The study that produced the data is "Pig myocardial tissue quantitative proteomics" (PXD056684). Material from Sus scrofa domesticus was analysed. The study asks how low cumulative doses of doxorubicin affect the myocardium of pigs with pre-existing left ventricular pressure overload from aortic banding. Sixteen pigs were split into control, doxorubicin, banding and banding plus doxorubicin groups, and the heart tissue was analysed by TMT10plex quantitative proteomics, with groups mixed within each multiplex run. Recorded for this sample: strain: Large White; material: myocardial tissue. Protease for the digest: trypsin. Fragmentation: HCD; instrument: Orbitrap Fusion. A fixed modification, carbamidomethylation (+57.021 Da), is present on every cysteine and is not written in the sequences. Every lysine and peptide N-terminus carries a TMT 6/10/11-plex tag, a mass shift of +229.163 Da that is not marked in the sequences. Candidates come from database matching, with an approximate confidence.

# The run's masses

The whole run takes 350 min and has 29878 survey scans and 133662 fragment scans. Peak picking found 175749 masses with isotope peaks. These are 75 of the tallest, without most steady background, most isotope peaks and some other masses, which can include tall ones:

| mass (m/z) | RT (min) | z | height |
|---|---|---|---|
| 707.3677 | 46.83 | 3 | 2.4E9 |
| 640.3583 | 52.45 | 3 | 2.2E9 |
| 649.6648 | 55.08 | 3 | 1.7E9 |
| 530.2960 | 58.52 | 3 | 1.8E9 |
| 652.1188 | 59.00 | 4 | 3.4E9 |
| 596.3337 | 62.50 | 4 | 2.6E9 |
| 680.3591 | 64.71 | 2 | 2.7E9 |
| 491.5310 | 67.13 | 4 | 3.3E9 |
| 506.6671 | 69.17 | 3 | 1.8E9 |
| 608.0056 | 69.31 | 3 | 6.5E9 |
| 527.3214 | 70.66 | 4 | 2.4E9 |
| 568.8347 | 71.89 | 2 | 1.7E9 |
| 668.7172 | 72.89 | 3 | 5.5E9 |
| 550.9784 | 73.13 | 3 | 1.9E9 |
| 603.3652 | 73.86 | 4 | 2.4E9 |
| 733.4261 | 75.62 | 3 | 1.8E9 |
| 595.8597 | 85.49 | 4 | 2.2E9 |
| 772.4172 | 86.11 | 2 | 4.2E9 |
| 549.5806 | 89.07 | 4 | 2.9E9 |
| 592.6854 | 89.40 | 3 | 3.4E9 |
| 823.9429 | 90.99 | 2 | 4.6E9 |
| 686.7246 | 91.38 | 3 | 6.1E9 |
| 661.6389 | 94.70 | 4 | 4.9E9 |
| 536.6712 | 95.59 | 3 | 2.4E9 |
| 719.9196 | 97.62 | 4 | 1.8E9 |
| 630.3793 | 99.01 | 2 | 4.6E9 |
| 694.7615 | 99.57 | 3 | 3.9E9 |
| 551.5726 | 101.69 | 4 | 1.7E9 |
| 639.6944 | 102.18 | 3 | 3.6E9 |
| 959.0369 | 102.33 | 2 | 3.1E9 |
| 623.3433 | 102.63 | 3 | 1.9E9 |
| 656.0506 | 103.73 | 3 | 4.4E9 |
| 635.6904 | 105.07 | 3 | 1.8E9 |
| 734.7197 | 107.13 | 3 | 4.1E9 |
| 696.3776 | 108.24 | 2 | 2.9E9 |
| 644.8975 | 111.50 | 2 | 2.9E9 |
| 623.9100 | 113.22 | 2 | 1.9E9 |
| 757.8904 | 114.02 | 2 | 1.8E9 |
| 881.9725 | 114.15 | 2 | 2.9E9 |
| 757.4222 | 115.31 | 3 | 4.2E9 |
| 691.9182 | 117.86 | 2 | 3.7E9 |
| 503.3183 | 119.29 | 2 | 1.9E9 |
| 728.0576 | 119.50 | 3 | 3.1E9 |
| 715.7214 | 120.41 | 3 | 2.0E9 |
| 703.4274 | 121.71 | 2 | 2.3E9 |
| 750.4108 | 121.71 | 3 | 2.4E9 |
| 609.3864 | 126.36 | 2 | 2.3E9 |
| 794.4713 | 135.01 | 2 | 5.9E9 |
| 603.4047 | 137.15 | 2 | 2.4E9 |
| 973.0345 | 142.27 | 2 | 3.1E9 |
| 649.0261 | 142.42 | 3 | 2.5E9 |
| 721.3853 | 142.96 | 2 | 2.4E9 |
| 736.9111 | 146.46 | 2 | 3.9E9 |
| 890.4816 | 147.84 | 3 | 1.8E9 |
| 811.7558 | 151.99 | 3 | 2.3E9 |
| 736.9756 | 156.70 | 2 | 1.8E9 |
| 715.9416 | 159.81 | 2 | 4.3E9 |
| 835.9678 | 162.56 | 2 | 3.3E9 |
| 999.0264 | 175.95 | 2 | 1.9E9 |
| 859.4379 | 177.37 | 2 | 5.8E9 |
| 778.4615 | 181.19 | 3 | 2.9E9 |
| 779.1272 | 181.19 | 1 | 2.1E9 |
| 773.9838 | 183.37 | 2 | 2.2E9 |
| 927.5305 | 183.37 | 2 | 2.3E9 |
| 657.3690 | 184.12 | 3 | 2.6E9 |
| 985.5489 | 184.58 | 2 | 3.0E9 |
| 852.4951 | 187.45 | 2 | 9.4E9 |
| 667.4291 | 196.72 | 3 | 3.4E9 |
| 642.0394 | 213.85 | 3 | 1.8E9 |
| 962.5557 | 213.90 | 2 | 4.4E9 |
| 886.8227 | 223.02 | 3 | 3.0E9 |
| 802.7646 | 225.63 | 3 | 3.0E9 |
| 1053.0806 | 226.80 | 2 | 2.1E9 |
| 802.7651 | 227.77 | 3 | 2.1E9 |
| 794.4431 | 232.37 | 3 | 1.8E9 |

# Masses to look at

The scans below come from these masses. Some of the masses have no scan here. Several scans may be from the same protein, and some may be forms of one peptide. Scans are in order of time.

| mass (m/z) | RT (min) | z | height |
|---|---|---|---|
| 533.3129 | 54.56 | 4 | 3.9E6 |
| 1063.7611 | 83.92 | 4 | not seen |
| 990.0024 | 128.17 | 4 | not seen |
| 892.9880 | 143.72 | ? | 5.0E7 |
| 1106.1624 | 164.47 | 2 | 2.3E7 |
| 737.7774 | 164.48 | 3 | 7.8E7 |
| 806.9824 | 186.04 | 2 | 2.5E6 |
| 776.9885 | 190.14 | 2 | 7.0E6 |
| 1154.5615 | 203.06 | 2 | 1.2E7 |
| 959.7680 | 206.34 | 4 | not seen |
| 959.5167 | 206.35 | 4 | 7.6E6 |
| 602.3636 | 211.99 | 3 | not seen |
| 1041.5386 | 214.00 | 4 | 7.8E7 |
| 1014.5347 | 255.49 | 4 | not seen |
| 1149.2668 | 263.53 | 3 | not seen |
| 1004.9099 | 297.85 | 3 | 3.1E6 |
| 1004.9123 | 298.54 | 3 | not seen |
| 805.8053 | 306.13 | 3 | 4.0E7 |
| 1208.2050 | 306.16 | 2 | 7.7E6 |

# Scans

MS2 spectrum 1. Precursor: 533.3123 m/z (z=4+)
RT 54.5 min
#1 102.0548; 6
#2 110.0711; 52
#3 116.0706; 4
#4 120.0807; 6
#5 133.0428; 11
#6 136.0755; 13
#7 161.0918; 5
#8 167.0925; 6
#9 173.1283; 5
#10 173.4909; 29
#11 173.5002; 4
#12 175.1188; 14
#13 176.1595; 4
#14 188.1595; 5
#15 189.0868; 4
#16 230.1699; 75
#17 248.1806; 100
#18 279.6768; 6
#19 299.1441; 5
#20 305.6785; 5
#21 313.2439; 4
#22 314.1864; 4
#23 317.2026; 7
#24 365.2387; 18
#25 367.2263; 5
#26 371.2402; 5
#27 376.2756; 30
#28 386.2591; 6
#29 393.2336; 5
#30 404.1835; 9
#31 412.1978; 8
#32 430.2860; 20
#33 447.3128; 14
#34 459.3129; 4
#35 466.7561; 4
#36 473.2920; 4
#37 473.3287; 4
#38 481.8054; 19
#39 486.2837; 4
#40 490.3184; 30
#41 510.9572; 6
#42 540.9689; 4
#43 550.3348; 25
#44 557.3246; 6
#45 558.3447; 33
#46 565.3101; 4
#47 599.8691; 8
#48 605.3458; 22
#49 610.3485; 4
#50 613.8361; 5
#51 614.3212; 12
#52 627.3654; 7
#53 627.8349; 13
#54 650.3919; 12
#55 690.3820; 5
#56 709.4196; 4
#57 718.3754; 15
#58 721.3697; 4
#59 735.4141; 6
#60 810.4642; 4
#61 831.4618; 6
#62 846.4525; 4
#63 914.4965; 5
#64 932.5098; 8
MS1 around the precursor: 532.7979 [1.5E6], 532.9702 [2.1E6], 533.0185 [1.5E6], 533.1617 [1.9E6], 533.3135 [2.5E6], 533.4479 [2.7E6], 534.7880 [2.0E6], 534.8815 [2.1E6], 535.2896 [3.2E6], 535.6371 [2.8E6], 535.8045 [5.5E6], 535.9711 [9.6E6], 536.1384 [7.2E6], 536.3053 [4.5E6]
Peptide: SIQCLTVHKN[Deamidated]GGK
Assignment confidence: near certain, 99%
Protein: WD repeat-containing protein 1 (WDR1, A0A4X1SGI0)
Peaks accounted for: {"376.2756": "y1+", "490.3184": "y3+", "605.3458": "y4+", "481.8054": "y5++", "550.3348": "y6++", "367.2263": "y6+++", "599.8691": "y7++", "650.3919": "y8++", "317.2026": "b1+", "430.2860": "b2+", "558.3447": "b3+", "718.3754": "b4+", "831.4618": "b5+", "932.5098": "b6+", "473.2920": "y3-NH3+", "914.4965": "b6-H2O+", "690.3820": "a4+", "610.3485": "HKN[Deamidated] internal", "709.4196": "VHKN[Deamidated] internal", "110.0711": "imm H", "133.0428": "imm C(cam)", "230.1699": "cleaved tag"}

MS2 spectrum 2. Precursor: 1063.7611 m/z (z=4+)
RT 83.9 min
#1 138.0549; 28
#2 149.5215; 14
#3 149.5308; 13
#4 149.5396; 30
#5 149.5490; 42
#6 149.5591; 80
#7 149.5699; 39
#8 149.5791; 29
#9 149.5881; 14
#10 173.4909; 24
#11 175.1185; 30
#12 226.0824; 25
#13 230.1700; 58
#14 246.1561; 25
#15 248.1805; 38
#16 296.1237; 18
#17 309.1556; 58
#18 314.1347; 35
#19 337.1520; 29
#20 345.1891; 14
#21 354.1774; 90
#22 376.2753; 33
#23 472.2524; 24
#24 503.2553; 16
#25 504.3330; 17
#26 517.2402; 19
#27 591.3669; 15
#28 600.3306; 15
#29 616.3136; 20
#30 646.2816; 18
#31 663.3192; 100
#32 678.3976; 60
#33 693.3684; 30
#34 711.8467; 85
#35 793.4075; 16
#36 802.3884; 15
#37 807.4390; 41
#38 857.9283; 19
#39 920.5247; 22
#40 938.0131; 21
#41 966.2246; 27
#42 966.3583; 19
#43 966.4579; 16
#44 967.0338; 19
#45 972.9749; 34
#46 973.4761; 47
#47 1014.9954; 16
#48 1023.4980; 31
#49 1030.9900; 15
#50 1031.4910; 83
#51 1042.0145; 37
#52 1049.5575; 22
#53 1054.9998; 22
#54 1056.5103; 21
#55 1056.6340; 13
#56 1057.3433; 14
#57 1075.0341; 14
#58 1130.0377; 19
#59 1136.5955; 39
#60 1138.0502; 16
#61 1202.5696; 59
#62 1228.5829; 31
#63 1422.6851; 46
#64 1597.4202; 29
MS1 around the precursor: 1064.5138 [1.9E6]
Peptide: EQEPEKADAEETETTQEPSELPPPAEATESAPEAR
Assignment confidence: very likely, 90%
Protein: A-kinase anchoring protein 12 (AKAP12, A0A8D0YFP4)
Peaks accounted for: {"175.1185": "y1+", "246.1561": "y2+", "472.2524": "y4+", "1228.5829": "y12+", "663.3192": "y13++", "1422.6851": "y14+", "711.8467": "y14++", "616.3136": "b3+", "600.3306": "b6++", "693.3684": "b8++", "793.4075": "b10++", "857.9283": "b11++", "972.9749": "b13++", "1023.4980": "b14++", "1138.0502": "b16++", "1202.5696": "b17++", "296.1237": "EPS-H2O internal", "314.1347": "EPS internal", "230.1700": "cleaved tag", "973.4761": "b13++ M+1"}

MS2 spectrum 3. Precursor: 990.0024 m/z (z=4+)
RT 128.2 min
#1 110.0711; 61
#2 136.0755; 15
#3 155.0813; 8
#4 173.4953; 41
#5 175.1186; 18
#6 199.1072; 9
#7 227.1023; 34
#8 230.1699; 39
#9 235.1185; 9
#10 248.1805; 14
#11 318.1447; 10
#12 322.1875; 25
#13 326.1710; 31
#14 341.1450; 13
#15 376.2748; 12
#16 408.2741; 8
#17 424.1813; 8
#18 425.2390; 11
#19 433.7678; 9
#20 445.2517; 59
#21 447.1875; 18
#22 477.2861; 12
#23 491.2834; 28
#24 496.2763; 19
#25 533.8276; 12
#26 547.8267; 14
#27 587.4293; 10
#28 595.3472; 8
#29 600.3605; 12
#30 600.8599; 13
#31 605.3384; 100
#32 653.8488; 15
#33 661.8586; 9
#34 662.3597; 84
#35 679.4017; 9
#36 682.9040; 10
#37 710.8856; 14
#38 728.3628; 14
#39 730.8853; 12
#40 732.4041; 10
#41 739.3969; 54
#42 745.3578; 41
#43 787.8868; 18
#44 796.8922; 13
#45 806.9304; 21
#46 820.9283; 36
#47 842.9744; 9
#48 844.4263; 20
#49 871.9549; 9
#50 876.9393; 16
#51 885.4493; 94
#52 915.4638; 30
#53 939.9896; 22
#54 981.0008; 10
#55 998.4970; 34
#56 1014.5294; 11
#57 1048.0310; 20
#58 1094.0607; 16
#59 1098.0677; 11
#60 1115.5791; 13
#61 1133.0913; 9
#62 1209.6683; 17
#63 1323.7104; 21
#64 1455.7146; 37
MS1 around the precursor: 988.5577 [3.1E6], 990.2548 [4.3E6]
Peptide: KCFSIDNPGYEPEVVAVHPGGETVAVGGADGNVR isolated at M+1
Assignment confidence: near certain, 99%
Protein: WD repeat-containing protein 1 (WDR1, A0A4X1SGI0)
Peaks accounted for: {"175.1186": "y1+", "445.2517": "y4+", "745.3578": "y8+", "844.4263": "y9+", "915.4638": "y10+", "1014.5294": "y11+", "1115.5791": "y12+", "1455.7146": "y16+", "728.3628": "y16++", "796.8922": "y17++", "1094.0607": "y23++", "587.4293": "b1+", "491.2834": "b4++", "547.8267": "b5++", "1209.6683": "b6+", "605.3384": "b6++", "1323.7104": "b7+", "662.3597": "b7++", "710.8856": "b8++", "739.3969": "b9++", "820.9283": "b10++", "885.4493": "b11++", "998.4970": "b13++", "1048.0310": "b14++", "1133.0913": "b16++", "787.8868": "y17-H2O++", "653.8488": "b7-NH3++", "730.8853": "b9-NH3++", "876.9393": "b11-NH3++", "155.0813": "PG internal", "199.1072": "EP-CO internal", "227.1023": "EP internal", "235.1185": "HP internal", "318.1447": "PGY internal", "326.1710": "PEV internal", "341.1450": "PGGE internal", "425.2390": "PEVV internal", "447.1875": "PGYE internal", "496.2763": "PEVVA internal", "595.3472": "PEVVAV internal", "110.0711": "imm H", "136.0755": "imm Y", "230.1699": "cleaved tag"}

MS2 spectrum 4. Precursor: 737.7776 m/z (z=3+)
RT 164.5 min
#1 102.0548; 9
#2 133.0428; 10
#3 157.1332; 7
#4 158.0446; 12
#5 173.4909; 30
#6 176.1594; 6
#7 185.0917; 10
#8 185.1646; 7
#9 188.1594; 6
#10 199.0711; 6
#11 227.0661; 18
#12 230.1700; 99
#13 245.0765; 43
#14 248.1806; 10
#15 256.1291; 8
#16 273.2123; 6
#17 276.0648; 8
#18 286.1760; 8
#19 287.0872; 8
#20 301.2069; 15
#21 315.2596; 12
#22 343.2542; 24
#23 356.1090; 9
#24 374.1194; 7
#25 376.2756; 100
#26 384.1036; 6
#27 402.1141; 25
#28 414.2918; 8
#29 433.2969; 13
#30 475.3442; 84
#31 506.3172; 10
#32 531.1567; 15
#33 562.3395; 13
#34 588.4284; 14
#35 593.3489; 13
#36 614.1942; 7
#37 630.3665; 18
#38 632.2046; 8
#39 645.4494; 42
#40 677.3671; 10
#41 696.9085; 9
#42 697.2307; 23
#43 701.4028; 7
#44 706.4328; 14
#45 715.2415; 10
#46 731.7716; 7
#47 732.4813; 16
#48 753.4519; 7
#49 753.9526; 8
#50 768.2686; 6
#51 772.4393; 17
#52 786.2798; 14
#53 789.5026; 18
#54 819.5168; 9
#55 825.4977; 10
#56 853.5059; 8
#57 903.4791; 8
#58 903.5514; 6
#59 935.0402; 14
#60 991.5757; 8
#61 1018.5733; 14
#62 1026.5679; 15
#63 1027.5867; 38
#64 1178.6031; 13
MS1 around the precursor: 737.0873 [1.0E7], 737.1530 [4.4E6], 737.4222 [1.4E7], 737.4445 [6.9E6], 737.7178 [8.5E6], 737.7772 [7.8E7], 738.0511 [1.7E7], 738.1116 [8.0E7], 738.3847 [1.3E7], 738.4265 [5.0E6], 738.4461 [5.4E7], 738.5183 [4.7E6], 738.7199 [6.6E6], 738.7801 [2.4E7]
Peptide: LYSILGSTLKDEGK
Assignment confidence: near certain, 99%
Protein: WD repeat-containing protein 1 (WDR1, A0A4X1SGI0)
Peaks accounted for: {"376.2756": "y1+", "433.2969": "y2+", "562.3395": "y3+", "677.3671": "y4+", "696.9085": "y9++", "753.4519": "y10++", "853.5059": "y12++", "935.0402": "y13++", "343.2542": "b1+", "506.3172": "b2+", "593.3489": "b3+", "706.4328": "b4+", "819.5168": "b5+", "825.4977": "b11++", "315.2596": "a1+", "731.7716": "prec-H2O+++", "102.0548": "imm E", "230.1700": "cleaved tag", "753.9526": "y10++ M+1"}
Probably mixed in: AITDAAMMAEELKK (3+), giving b2+ 414.2918, b4+ 630.3665, b5+ 701.4028, b6+ 772.4393, b7+ 903.4791

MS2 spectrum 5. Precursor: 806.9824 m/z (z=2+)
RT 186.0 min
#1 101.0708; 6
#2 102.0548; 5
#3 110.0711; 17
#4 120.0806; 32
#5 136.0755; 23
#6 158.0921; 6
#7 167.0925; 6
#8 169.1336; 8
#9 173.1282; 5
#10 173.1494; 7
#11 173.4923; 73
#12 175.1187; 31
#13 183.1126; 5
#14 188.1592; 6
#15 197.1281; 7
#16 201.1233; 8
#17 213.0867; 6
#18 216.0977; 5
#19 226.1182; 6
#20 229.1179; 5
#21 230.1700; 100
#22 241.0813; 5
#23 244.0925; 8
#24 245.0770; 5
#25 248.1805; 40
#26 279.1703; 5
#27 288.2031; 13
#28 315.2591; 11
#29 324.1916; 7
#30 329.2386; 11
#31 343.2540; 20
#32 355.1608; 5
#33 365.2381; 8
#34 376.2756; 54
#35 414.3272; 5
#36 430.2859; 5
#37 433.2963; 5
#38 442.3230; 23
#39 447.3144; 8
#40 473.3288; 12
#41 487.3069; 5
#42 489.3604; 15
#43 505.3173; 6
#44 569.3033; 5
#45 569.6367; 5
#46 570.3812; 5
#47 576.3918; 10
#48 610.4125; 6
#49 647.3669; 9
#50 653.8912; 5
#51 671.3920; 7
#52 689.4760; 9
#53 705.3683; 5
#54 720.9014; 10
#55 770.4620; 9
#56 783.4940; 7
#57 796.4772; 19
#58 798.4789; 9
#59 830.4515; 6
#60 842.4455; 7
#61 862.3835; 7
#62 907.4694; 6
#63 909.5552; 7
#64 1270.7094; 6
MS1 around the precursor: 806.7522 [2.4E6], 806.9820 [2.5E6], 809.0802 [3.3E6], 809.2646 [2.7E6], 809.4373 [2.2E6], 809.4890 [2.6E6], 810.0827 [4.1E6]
Peptide: LVQNVIQTVVDR
Assignment confidence: very likely, 90%
Protein: A-kinase anchoring protein 12 (AKAP12, A0A8D0YFP4)
Peaks accounted for: {"175.1187": "y1+", "1270.7094": "y11+", "343.2540": "b1+", "442.3230": "b2+", "570.3812": "b3+", "783.4940": "b5+", "158.0921": "y1-NH3+", "315.2591": "a1+", "414.3272": "a2+", "101.0708": "imm Q", "230.1700": "cleaved tag"}

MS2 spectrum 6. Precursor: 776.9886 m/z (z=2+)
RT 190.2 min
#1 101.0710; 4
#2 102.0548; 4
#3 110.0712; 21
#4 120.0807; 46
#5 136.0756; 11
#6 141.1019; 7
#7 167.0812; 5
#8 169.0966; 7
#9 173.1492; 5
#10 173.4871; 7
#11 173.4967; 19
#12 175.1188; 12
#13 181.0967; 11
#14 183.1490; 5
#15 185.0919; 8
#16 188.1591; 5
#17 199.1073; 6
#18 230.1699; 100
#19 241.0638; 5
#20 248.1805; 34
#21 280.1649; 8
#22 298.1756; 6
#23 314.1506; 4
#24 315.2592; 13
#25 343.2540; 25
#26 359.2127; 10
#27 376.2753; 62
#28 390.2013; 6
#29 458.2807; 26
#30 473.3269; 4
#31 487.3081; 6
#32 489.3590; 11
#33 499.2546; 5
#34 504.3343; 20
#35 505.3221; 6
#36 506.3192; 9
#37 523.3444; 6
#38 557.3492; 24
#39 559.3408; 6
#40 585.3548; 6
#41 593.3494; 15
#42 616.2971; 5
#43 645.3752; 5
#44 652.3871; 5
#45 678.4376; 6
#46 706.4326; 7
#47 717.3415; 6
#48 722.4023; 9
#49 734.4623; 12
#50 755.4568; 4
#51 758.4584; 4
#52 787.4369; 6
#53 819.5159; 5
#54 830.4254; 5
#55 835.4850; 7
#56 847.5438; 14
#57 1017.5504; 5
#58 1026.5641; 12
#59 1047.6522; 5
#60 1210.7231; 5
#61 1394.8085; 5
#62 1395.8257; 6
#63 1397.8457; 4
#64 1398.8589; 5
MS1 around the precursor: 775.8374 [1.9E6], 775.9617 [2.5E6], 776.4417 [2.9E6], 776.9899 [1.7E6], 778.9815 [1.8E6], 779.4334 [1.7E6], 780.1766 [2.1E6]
Against scan 4, the neutral mass is about 658.35 Da lighter. Recurring here: that scan's b1+, b2+, b3+, b4+, b5+ and y1+.
Peptide: LYSILGSTLK
Assignment confidence: near certain, 99%
Protein: WD repeat-containing protein 1 (WDR1, A0A4X1SGI0)
Peaks accounted for: {"376.2753": "y1+", "489.3590": "y2+", "734.4623": "y5+", "847.5438": "y6+", "1047.6522": "y8+", "1210.7231": "y9+", "343.2540": "b1+", "506.3192": "b2+", "593.3494": "b3+", "706.4326": "b4+", "819.5159": "b5+", "315.2592": "a1+", "678.4376": "a4+", "136.0756": "imm Y", "230.1699": "cleaved tag"}

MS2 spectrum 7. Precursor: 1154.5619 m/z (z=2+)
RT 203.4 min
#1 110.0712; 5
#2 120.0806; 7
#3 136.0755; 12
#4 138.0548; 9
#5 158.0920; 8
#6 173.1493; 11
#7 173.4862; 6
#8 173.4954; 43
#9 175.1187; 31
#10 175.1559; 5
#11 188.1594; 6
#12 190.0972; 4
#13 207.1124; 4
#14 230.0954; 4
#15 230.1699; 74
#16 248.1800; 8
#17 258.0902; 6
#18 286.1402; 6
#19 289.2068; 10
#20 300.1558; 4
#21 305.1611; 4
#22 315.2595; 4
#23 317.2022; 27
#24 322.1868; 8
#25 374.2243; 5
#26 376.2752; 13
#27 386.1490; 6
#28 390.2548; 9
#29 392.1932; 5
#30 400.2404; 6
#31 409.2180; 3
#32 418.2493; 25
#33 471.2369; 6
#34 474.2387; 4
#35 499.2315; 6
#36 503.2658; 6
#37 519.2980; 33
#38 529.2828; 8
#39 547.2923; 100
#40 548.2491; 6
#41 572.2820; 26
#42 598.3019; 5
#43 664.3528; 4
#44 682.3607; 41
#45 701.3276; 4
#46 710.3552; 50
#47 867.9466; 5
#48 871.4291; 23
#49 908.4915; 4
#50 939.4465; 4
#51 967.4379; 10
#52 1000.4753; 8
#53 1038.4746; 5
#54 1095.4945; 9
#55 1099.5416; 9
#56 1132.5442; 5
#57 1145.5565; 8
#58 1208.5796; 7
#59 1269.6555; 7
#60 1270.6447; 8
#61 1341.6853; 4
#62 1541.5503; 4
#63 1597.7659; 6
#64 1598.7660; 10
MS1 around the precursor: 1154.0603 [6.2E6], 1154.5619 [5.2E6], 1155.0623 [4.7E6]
Peptide: unidentified
A peptide near this m/z would explain some peaks: STEYPCAGLVEGLEYSFR (2+), giving y1+ 175.1187, y2+ 322.1868, y3+ 409.2180, b2+ 418.2493, b3+ 547.2923, y4+ 572.2820, y5+ 701.3276, b4+ 710.3552, y7+ 871.4291, b6+ 967.4379, y8+ 1000.4753, b7+ 1038.4746, b8+ 1095.4945, y9+ 1099.5416, b9+ 1208.5796, y11+ 1269.6555, y14+ 1597.7659

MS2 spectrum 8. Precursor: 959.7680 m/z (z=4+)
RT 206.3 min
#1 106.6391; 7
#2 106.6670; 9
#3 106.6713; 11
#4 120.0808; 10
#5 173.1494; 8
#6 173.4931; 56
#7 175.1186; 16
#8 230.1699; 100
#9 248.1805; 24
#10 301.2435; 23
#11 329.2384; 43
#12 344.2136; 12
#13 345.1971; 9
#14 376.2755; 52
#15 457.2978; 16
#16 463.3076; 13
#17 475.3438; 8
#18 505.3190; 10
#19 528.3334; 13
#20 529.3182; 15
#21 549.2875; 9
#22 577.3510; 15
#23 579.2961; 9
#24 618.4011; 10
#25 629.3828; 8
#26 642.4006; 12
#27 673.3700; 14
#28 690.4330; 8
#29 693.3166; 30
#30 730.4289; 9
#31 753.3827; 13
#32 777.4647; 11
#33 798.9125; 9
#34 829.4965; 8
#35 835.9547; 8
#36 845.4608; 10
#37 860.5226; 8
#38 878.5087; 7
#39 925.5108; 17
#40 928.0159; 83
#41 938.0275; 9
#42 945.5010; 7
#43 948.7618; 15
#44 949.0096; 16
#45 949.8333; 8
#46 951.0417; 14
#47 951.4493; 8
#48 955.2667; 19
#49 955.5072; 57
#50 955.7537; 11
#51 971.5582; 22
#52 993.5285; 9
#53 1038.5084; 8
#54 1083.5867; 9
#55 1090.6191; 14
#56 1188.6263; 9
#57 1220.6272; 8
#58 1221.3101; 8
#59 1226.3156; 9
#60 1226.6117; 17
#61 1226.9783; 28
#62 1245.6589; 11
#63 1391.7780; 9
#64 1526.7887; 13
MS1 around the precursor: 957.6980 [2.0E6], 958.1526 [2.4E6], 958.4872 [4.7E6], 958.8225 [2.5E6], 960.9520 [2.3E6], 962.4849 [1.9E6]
Peptide: GIEILTDMSRPVELSDRDTLLNSATTSLNSK isolated at M+1
Assignment confidence: very likely, 90%
Protein: T-complex protein 1 subunit delta (CCT4, A0A8D0KG77)
Peaks accounted for: {"376.2755": "y1+", "463.3076": "y2+", "577.3510": "y3+", "690.4330": "y4+", "777.4647": "y5+", "878.5087": "y6+", "925.5108": "y15++", "1245.6589": "y21++", "955.5072": "y24+++", "529.3182": "b3+", "642.4006": "b4+", "971.5582": "b7+", "673.3700": "b10++", "835.9547": "b13++", "993.5285": "b16++", "1188.6263": "y20-NH3++", "955.2667": "prec-NH3++++", "230.1699": "cleaved tag"}

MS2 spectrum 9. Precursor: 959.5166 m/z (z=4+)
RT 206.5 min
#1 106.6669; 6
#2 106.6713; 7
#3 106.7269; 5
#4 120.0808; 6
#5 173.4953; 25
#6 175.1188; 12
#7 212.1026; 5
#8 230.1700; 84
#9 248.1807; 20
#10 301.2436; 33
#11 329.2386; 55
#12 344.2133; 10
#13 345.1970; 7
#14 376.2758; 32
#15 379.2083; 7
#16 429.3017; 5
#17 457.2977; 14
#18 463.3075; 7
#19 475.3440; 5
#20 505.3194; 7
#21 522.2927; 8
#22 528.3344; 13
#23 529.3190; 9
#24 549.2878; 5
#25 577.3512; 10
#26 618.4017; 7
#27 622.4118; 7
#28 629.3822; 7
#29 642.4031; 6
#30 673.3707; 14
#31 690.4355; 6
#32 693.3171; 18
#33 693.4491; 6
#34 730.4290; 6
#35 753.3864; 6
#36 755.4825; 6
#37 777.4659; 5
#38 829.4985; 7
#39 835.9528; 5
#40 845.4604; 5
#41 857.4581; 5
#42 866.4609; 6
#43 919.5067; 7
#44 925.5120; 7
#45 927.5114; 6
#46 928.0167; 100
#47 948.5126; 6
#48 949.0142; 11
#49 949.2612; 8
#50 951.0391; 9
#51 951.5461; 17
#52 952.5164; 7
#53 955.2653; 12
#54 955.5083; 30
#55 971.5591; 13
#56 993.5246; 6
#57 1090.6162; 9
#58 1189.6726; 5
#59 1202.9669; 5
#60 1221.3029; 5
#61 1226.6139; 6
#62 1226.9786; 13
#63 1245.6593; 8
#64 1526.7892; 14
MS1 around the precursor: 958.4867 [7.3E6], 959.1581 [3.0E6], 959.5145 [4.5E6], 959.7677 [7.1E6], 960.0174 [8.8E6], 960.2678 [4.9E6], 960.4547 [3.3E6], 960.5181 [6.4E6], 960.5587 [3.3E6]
Peptide: GIEILTDMSRPVELSDRDTLLNSATTSLNSK
Assignment confidence: very likely, 90%
Protein: T-complex protein 1 subunit delta (CCT4, A0A8D0KG77)
Peaks accounted for: {"376.2758": "y1+", "463.3075": "y2+", "577.3512": "y3+", "690.4355": "y4+", "777.4659": "y5+", "925.5120": "y15++", "1245.6593": "y21++", "955.5083": "y24+++", "529.3190": "b3+", "642.4031": "b4+", "755.4825": "b5+", "971.5591": "b7+", "673.3707": "b10++", "835.9528": "b13++", "993.5246": "b16++", "955.2653": "prec-NH3++++", "230.1700": "cleaved tag"}
Probably mixed in: NLATTVTEEILEK (2+), giving b2+ 457.2977, y2+ 505.3194, b3+ 528.3344, y3+ 618.4017, b4+ 629.3822, b5+ 730.4290, b6+ 829.4985, y7+ 1090.6162

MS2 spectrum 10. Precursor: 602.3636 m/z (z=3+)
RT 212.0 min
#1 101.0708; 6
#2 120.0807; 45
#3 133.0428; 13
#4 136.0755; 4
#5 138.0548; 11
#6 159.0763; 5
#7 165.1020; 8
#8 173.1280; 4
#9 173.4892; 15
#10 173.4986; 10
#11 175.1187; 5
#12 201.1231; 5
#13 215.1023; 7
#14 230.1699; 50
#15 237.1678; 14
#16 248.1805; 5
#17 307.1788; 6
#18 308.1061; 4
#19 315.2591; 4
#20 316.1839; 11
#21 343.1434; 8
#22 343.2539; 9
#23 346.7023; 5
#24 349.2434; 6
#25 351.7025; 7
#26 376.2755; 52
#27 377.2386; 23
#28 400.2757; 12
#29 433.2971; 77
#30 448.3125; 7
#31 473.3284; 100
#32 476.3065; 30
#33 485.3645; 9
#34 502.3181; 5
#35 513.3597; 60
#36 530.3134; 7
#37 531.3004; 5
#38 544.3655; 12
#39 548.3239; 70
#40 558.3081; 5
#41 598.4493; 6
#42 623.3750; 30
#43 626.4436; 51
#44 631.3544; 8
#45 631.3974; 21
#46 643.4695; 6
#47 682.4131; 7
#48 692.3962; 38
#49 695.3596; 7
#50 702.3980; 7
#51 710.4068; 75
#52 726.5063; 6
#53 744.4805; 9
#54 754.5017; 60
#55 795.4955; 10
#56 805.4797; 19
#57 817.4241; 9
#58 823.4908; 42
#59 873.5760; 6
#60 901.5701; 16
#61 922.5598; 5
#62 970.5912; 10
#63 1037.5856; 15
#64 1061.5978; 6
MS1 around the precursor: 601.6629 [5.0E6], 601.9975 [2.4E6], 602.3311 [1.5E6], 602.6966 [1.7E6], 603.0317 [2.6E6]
Peptide: IGLIQFCLSAPK
Assignment confidence: near certain, 99%
Protein: T-complex protein 1 subunit delta (CCT4, A0A8D0KG77)
Peaks accounted for: {"376.2755": "y1+", "473.3284": "y2+", "237.1678": "y2++", "544.3655": "y3+", "631.3974": "y4+", "744.4805": "y5+", "343.2539": "b1+", "400.2757": "b2+", "513.3597": "b3+", "626.4436": "b4+", "754.5017": "b5+", "901.5701": "b6+", "1061.5978": "b7+", "315.2591": "a1+", "485.3645": "a3+", "598.4493": "a4+", "726.5063": "a5+", "873.5760": "a6+", "101.0708": "imm Q", "120.0807": "imm F", "133.0428": "imm C(cam)", "230.1699": "cleaved tag"}

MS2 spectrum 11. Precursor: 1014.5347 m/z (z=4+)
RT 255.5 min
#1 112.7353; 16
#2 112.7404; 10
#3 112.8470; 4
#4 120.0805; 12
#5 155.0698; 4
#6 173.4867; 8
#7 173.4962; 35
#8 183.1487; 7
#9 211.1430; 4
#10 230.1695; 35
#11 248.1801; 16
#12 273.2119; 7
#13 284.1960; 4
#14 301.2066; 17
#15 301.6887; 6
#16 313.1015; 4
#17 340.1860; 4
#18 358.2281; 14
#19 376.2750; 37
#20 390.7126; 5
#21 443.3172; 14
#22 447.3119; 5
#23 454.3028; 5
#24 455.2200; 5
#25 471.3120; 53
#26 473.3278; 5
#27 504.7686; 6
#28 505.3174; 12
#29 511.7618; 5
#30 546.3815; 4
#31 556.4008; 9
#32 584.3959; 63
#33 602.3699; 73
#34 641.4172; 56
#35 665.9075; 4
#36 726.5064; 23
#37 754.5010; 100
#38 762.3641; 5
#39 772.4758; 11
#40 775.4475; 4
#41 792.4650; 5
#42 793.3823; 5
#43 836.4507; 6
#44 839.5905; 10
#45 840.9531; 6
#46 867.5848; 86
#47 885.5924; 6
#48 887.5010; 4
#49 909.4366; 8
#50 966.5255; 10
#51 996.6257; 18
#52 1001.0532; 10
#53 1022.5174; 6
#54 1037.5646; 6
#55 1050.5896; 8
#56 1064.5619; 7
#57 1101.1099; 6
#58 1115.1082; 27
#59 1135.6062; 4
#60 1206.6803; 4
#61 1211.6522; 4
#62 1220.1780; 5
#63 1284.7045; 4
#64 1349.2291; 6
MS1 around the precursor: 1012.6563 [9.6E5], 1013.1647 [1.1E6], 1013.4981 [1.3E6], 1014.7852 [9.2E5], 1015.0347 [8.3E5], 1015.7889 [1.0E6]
Peptide: CSEGVFLLTTTPRPVIVEPLEQLDDEDGLPEK
Assignment confidence: very likely, 90%
Protein: RRM domain-containing protein (A0A8D0NKF7)
Peaks accounted for: {"376.2750": "y1+", "505.3174": "y2+", "602.3699": "y3+", "301.6887": "y3++", "358.2281": "y4++", "772.4758": "y5+", "887.5010": "y6+", "762.3641": "b5+", "909.4366": "b6+", "1022.5174": "b7+", "1135.6062": "b8+", "1001.0532": "b16++", "1050.5896": "b17++", "1115.1082": "b18++", "1220.1780": "b20++", "1284.7045": "b21++", "340.1860": "EPL internal", "120.0805": "imm F", "230.1695": "cleaved tag"}

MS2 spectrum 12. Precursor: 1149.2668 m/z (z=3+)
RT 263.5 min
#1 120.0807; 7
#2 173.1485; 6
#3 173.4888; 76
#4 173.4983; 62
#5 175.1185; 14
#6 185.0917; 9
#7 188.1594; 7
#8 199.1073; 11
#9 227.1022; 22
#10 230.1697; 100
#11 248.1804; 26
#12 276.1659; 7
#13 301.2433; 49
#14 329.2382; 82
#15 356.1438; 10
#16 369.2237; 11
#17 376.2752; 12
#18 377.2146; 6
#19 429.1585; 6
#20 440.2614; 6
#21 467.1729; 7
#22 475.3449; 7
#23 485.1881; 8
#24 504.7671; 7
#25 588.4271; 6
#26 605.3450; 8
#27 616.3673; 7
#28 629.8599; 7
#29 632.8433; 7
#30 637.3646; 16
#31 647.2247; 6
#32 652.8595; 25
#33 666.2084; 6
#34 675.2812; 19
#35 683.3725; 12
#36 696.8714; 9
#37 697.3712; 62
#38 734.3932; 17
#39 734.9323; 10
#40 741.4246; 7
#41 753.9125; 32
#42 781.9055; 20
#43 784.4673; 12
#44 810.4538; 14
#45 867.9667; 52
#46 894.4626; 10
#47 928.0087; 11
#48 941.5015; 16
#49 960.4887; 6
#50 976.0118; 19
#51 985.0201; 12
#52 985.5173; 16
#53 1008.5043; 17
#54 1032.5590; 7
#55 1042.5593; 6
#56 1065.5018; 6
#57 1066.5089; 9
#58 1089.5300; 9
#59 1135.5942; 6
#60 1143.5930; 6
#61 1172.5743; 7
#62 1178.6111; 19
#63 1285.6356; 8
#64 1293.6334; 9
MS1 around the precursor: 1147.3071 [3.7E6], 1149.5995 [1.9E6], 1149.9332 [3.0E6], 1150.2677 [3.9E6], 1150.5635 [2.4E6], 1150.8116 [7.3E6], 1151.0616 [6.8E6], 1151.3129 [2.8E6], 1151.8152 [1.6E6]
Peptide: unassigned

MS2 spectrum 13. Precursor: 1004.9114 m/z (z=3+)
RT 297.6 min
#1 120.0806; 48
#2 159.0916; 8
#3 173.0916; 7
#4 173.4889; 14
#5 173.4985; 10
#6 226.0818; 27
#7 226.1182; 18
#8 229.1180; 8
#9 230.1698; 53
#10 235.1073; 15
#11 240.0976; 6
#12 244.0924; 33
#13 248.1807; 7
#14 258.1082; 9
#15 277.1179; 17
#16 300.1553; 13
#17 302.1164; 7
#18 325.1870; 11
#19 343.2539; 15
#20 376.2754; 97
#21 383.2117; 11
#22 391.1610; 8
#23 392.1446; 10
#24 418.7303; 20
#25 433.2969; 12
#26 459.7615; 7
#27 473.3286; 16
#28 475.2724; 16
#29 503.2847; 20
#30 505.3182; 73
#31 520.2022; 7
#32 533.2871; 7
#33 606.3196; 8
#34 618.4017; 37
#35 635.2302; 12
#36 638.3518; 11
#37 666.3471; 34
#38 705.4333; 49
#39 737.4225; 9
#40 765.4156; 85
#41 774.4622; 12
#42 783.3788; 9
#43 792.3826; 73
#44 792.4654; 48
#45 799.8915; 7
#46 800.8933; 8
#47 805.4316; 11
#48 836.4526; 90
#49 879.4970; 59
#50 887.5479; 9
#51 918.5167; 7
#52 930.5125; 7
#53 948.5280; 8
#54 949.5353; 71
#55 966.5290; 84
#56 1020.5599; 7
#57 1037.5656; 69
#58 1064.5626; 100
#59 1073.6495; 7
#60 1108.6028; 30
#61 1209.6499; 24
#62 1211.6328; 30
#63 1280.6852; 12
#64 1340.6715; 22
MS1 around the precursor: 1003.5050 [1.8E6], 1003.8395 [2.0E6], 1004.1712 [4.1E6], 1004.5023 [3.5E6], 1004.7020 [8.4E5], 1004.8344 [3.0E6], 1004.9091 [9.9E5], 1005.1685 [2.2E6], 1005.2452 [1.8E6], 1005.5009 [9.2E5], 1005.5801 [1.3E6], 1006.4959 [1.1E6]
Peptide: M[Oxidation]ISDLLASGIQPLQNLSVLNQVGK
Assignment confidence: very likely, 90%
Protein: maleylacetoacetate isomerase (GSTZ1, A0A8D1MYG3)
Peaks accounted for: {"376.2754": "y1+", "433.2969": "y2+", "774.4622": "y5+", "887.5479": "y6+", "1073.6495": "y8+", "805.4316": "b5+", "918.5167": "b6+", "230.1698": "cleaved tag"}

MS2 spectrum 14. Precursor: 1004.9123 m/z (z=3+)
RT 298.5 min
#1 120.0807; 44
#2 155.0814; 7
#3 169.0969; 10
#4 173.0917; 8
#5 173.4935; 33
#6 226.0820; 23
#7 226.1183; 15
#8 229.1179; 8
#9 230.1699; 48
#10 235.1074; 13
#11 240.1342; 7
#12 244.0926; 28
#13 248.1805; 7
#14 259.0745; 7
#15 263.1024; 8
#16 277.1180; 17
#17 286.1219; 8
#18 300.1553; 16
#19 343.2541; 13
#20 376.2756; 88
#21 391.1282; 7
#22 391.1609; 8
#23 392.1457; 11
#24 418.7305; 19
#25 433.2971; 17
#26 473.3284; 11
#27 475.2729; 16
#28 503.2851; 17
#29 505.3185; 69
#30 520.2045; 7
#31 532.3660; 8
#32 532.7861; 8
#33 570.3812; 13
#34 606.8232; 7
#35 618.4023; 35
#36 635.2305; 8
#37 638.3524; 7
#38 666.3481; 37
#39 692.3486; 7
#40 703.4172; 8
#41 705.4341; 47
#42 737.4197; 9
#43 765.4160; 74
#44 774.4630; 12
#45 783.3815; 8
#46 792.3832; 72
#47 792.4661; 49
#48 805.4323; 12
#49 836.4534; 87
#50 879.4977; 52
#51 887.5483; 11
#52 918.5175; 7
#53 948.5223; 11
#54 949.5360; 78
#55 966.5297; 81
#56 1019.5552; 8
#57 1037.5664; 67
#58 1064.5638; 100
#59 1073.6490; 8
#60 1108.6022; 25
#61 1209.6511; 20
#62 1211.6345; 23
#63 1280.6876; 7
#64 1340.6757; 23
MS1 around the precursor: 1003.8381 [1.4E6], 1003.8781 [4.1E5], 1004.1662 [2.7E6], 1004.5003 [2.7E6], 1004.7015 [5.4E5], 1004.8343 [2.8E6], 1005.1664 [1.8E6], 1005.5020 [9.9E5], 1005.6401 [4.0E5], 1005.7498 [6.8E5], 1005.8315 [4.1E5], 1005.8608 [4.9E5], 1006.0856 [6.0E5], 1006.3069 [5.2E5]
Same precursor as scan 13. Recurring here: that scan's b5+, b6+, y1+, y2+, y5+, y6+ and y8+.
Peptide: M[Oxidation]ISDLLASGIQPLQNLSVLNQVGK
Assignment confidence: very likely, 90%
Protein: maleylacetoacetate isomerase (GSTZ1, A0A8D1MYG3)
Peaks accounted for: {"376.2756": "y1+", "433.2971": "y2+", "532.3660": "y3+", "774.4630": "y5+", "887.5483": "y6+", "1073.6490": "y8+", "692.3486": "b4+", "805.4323": "b5+", "918.5175": "b6+", "230.1699": "cleaved tag"}
Probably mixed in: LCYVALDFEQEMATAASSSSLEK (3+), giving b2+ 503.2851, y2+ 505.3185, y3+ 618.4023, b3+ 666.3481, y4+ 705.4341, b4+ 765.4160, y5+ 792.4661, b5+ 836.4534, y6+ 879.4977, b6+ 949.5360, y7+ 966.5297, y8+ 1037.5664, b7+ 1064.5638, y9+ 1108.6022, y10+ 1209.6511, b8+ 1211.6345, y11+ 1280.6876, b9+ 1340.6757

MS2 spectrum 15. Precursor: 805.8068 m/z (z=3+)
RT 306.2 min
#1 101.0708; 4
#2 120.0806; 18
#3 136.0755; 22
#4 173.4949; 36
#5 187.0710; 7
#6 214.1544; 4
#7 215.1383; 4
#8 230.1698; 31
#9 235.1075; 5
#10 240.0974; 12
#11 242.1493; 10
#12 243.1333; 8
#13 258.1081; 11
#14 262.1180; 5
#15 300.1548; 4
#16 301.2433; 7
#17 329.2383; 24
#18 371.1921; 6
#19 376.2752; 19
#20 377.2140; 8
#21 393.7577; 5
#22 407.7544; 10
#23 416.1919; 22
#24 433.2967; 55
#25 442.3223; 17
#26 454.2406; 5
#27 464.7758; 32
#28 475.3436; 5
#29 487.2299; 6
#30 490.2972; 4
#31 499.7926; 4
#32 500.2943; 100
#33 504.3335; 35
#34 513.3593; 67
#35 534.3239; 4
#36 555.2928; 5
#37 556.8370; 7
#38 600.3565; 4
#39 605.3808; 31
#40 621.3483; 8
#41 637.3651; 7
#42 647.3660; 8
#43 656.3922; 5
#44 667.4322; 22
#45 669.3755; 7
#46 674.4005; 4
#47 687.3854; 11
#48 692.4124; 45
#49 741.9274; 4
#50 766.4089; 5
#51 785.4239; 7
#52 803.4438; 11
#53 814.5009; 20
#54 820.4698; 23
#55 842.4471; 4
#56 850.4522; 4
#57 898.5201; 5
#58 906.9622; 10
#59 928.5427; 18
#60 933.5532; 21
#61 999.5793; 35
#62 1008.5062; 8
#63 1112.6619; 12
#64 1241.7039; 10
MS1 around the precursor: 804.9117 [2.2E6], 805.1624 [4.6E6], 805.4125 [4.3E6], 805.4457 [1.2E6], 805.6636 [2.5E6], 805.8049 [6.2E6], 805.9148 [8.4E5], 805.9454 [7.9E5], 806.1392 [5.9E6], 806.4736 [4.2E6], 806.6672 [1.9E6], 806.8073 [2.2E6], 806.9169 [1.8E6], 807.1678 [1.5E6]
Peptide: VIAPGFNALEQILQSTAGK
Assignment confidence: near certain, 99%
Protein: maleylacetoacetate isomerase (GSTZ1, A0A8D1MYG3)
Peaks accounted for: {"376.2752": "y1+", "433.2967": "y2+", "504.3335": "y3+", "605.3808": "y4+", "692.4124": "y5+", "820.4698": "y6+", "933.5532": "y7+", "329.2383": "b1+", "442.3223": "b2+", "513.3593": "b3+", "667.4322": "b5+", "814.5009": "b6+", "928.5427": "b7+", "999.5793": "b8+", "1112.6619": "b9+", "1241.7039": "b10+", "674.4005": "y5-H2O+", "803.4438": "y6-NH3+", "301.2433": "a1+", "214.1544": "QI-CO internal", "215.1383": "LE-CO internal", "240.0974": "EQ-H2O internal", "242.1493": "QI internal", "243.1333": "LE internal", "258.1081": "EQ internal", "262.1180": "FN internal", "371.1921": "LEQ internal", "416.1919": "PGFN internal", "487.2299": "PGFNA internal", "101.0708": "imm Q", "120.0806": "imm F", "230.1698": "cleaved tag"}
Probably mixed in: VPSSSYGAGELLDFSLADAVNQEFLTTR (4+), giving y3+ 377.2140, y4+ 490.2972, b4+ 600.3565, y5+ 637.3651, b5+ 687.3854, y6+ 766.4089, b6+ 850.4522, y8+ 1008.5062

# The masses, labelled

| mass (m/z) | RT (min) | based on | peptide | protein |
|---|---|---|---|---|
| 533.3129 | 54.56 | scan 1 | SIQCLTVHKN[Deamidated]GGK | WDR1 |
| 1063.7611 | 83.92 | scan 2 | EQEPEKADAEETETTQEPSELPPPAEATESAPEAR | AKAP12 |
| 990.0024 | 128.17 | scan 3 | KCFSIDNPGYEPEVVAVHPGGETVAVGGADGNVR isolated at M+1 | WDR1 |
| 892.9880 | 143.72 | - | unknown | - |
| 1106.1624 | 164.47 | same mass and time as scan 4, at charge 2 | LYSILGSTLKDEGK | WDR1 |
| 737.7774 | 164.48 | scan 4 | LYSILGSTLKDEGK | WDR1 |
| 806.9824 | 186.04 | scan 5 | LVQNVIQTVVDR | AKAP12 |
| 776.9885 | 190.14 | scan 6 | LYSILGSTLK | WDR1 |
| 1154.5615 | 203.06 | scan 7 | unknown | - |
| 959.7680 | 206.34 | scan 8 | GIEILTDMSRPVELSDRDTLLNSATTSLNSK isolated at M+1 | CCT4 |
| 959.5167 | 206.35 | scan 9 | GIEILTDMSRPVELSDRDTLLNSATTSLNSK | CCT4 |
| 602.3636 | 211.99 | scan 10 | IGLIQFCLSAPK | CCT4 |
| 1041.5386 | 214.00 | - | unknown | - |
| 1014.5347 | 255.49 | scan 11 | CSEGVFLLTTTPRPVIVEPLEQLDDEDGLPEK | RRM domain-containing protein (A0A8D0NKF7) |
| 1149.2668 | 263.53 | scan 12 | unknown | - |
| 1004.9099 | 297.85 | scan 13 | M[Oxidation]ISDLLASGIQPLQNLSVLNQVGK | GSTZ1 |
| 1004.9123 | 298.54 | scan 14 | M[Oxidation]ISDLLASGIQPLQNLSVLNQVGK | GSTZ1 |
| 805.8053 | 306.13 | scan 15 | VIAPGFNALEQILQSTAGK | GSTZ1 |
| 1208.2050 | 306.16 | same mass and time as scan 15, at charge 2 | VIAPGFNALEQILQSTAGK | GSTZ1 |

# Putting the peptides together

- Scans 1, 3, 4 and 6: 4 peptides of WD repeat-containing protein 1 (WDR1, A0A4X1SGI0). These scans cover residues 322-334 and 437-484 of its 606 residues.
- Scans 2 and 5: 2 peptides of A-kinase anchoring protein 12 (AKAP12, A0A8D0YFP4). These scans cover residues 339-373 and 1538-1549 of its 1761 residues.
- Scans 8, 9 and 10: 2 peptides of T-complex protein 1 subunit delta (CCT4, A0A8D0KG77). These scans cover residues 144-174 and 246-257 of its 541 residues.
- Scans 13, 14 and 15: 2 peptides of maleylacetoacetate isomerase (GSTZ1, A0A8D1MYG3). These scans cover residues 132-155 and 165-183 of its 247 residues.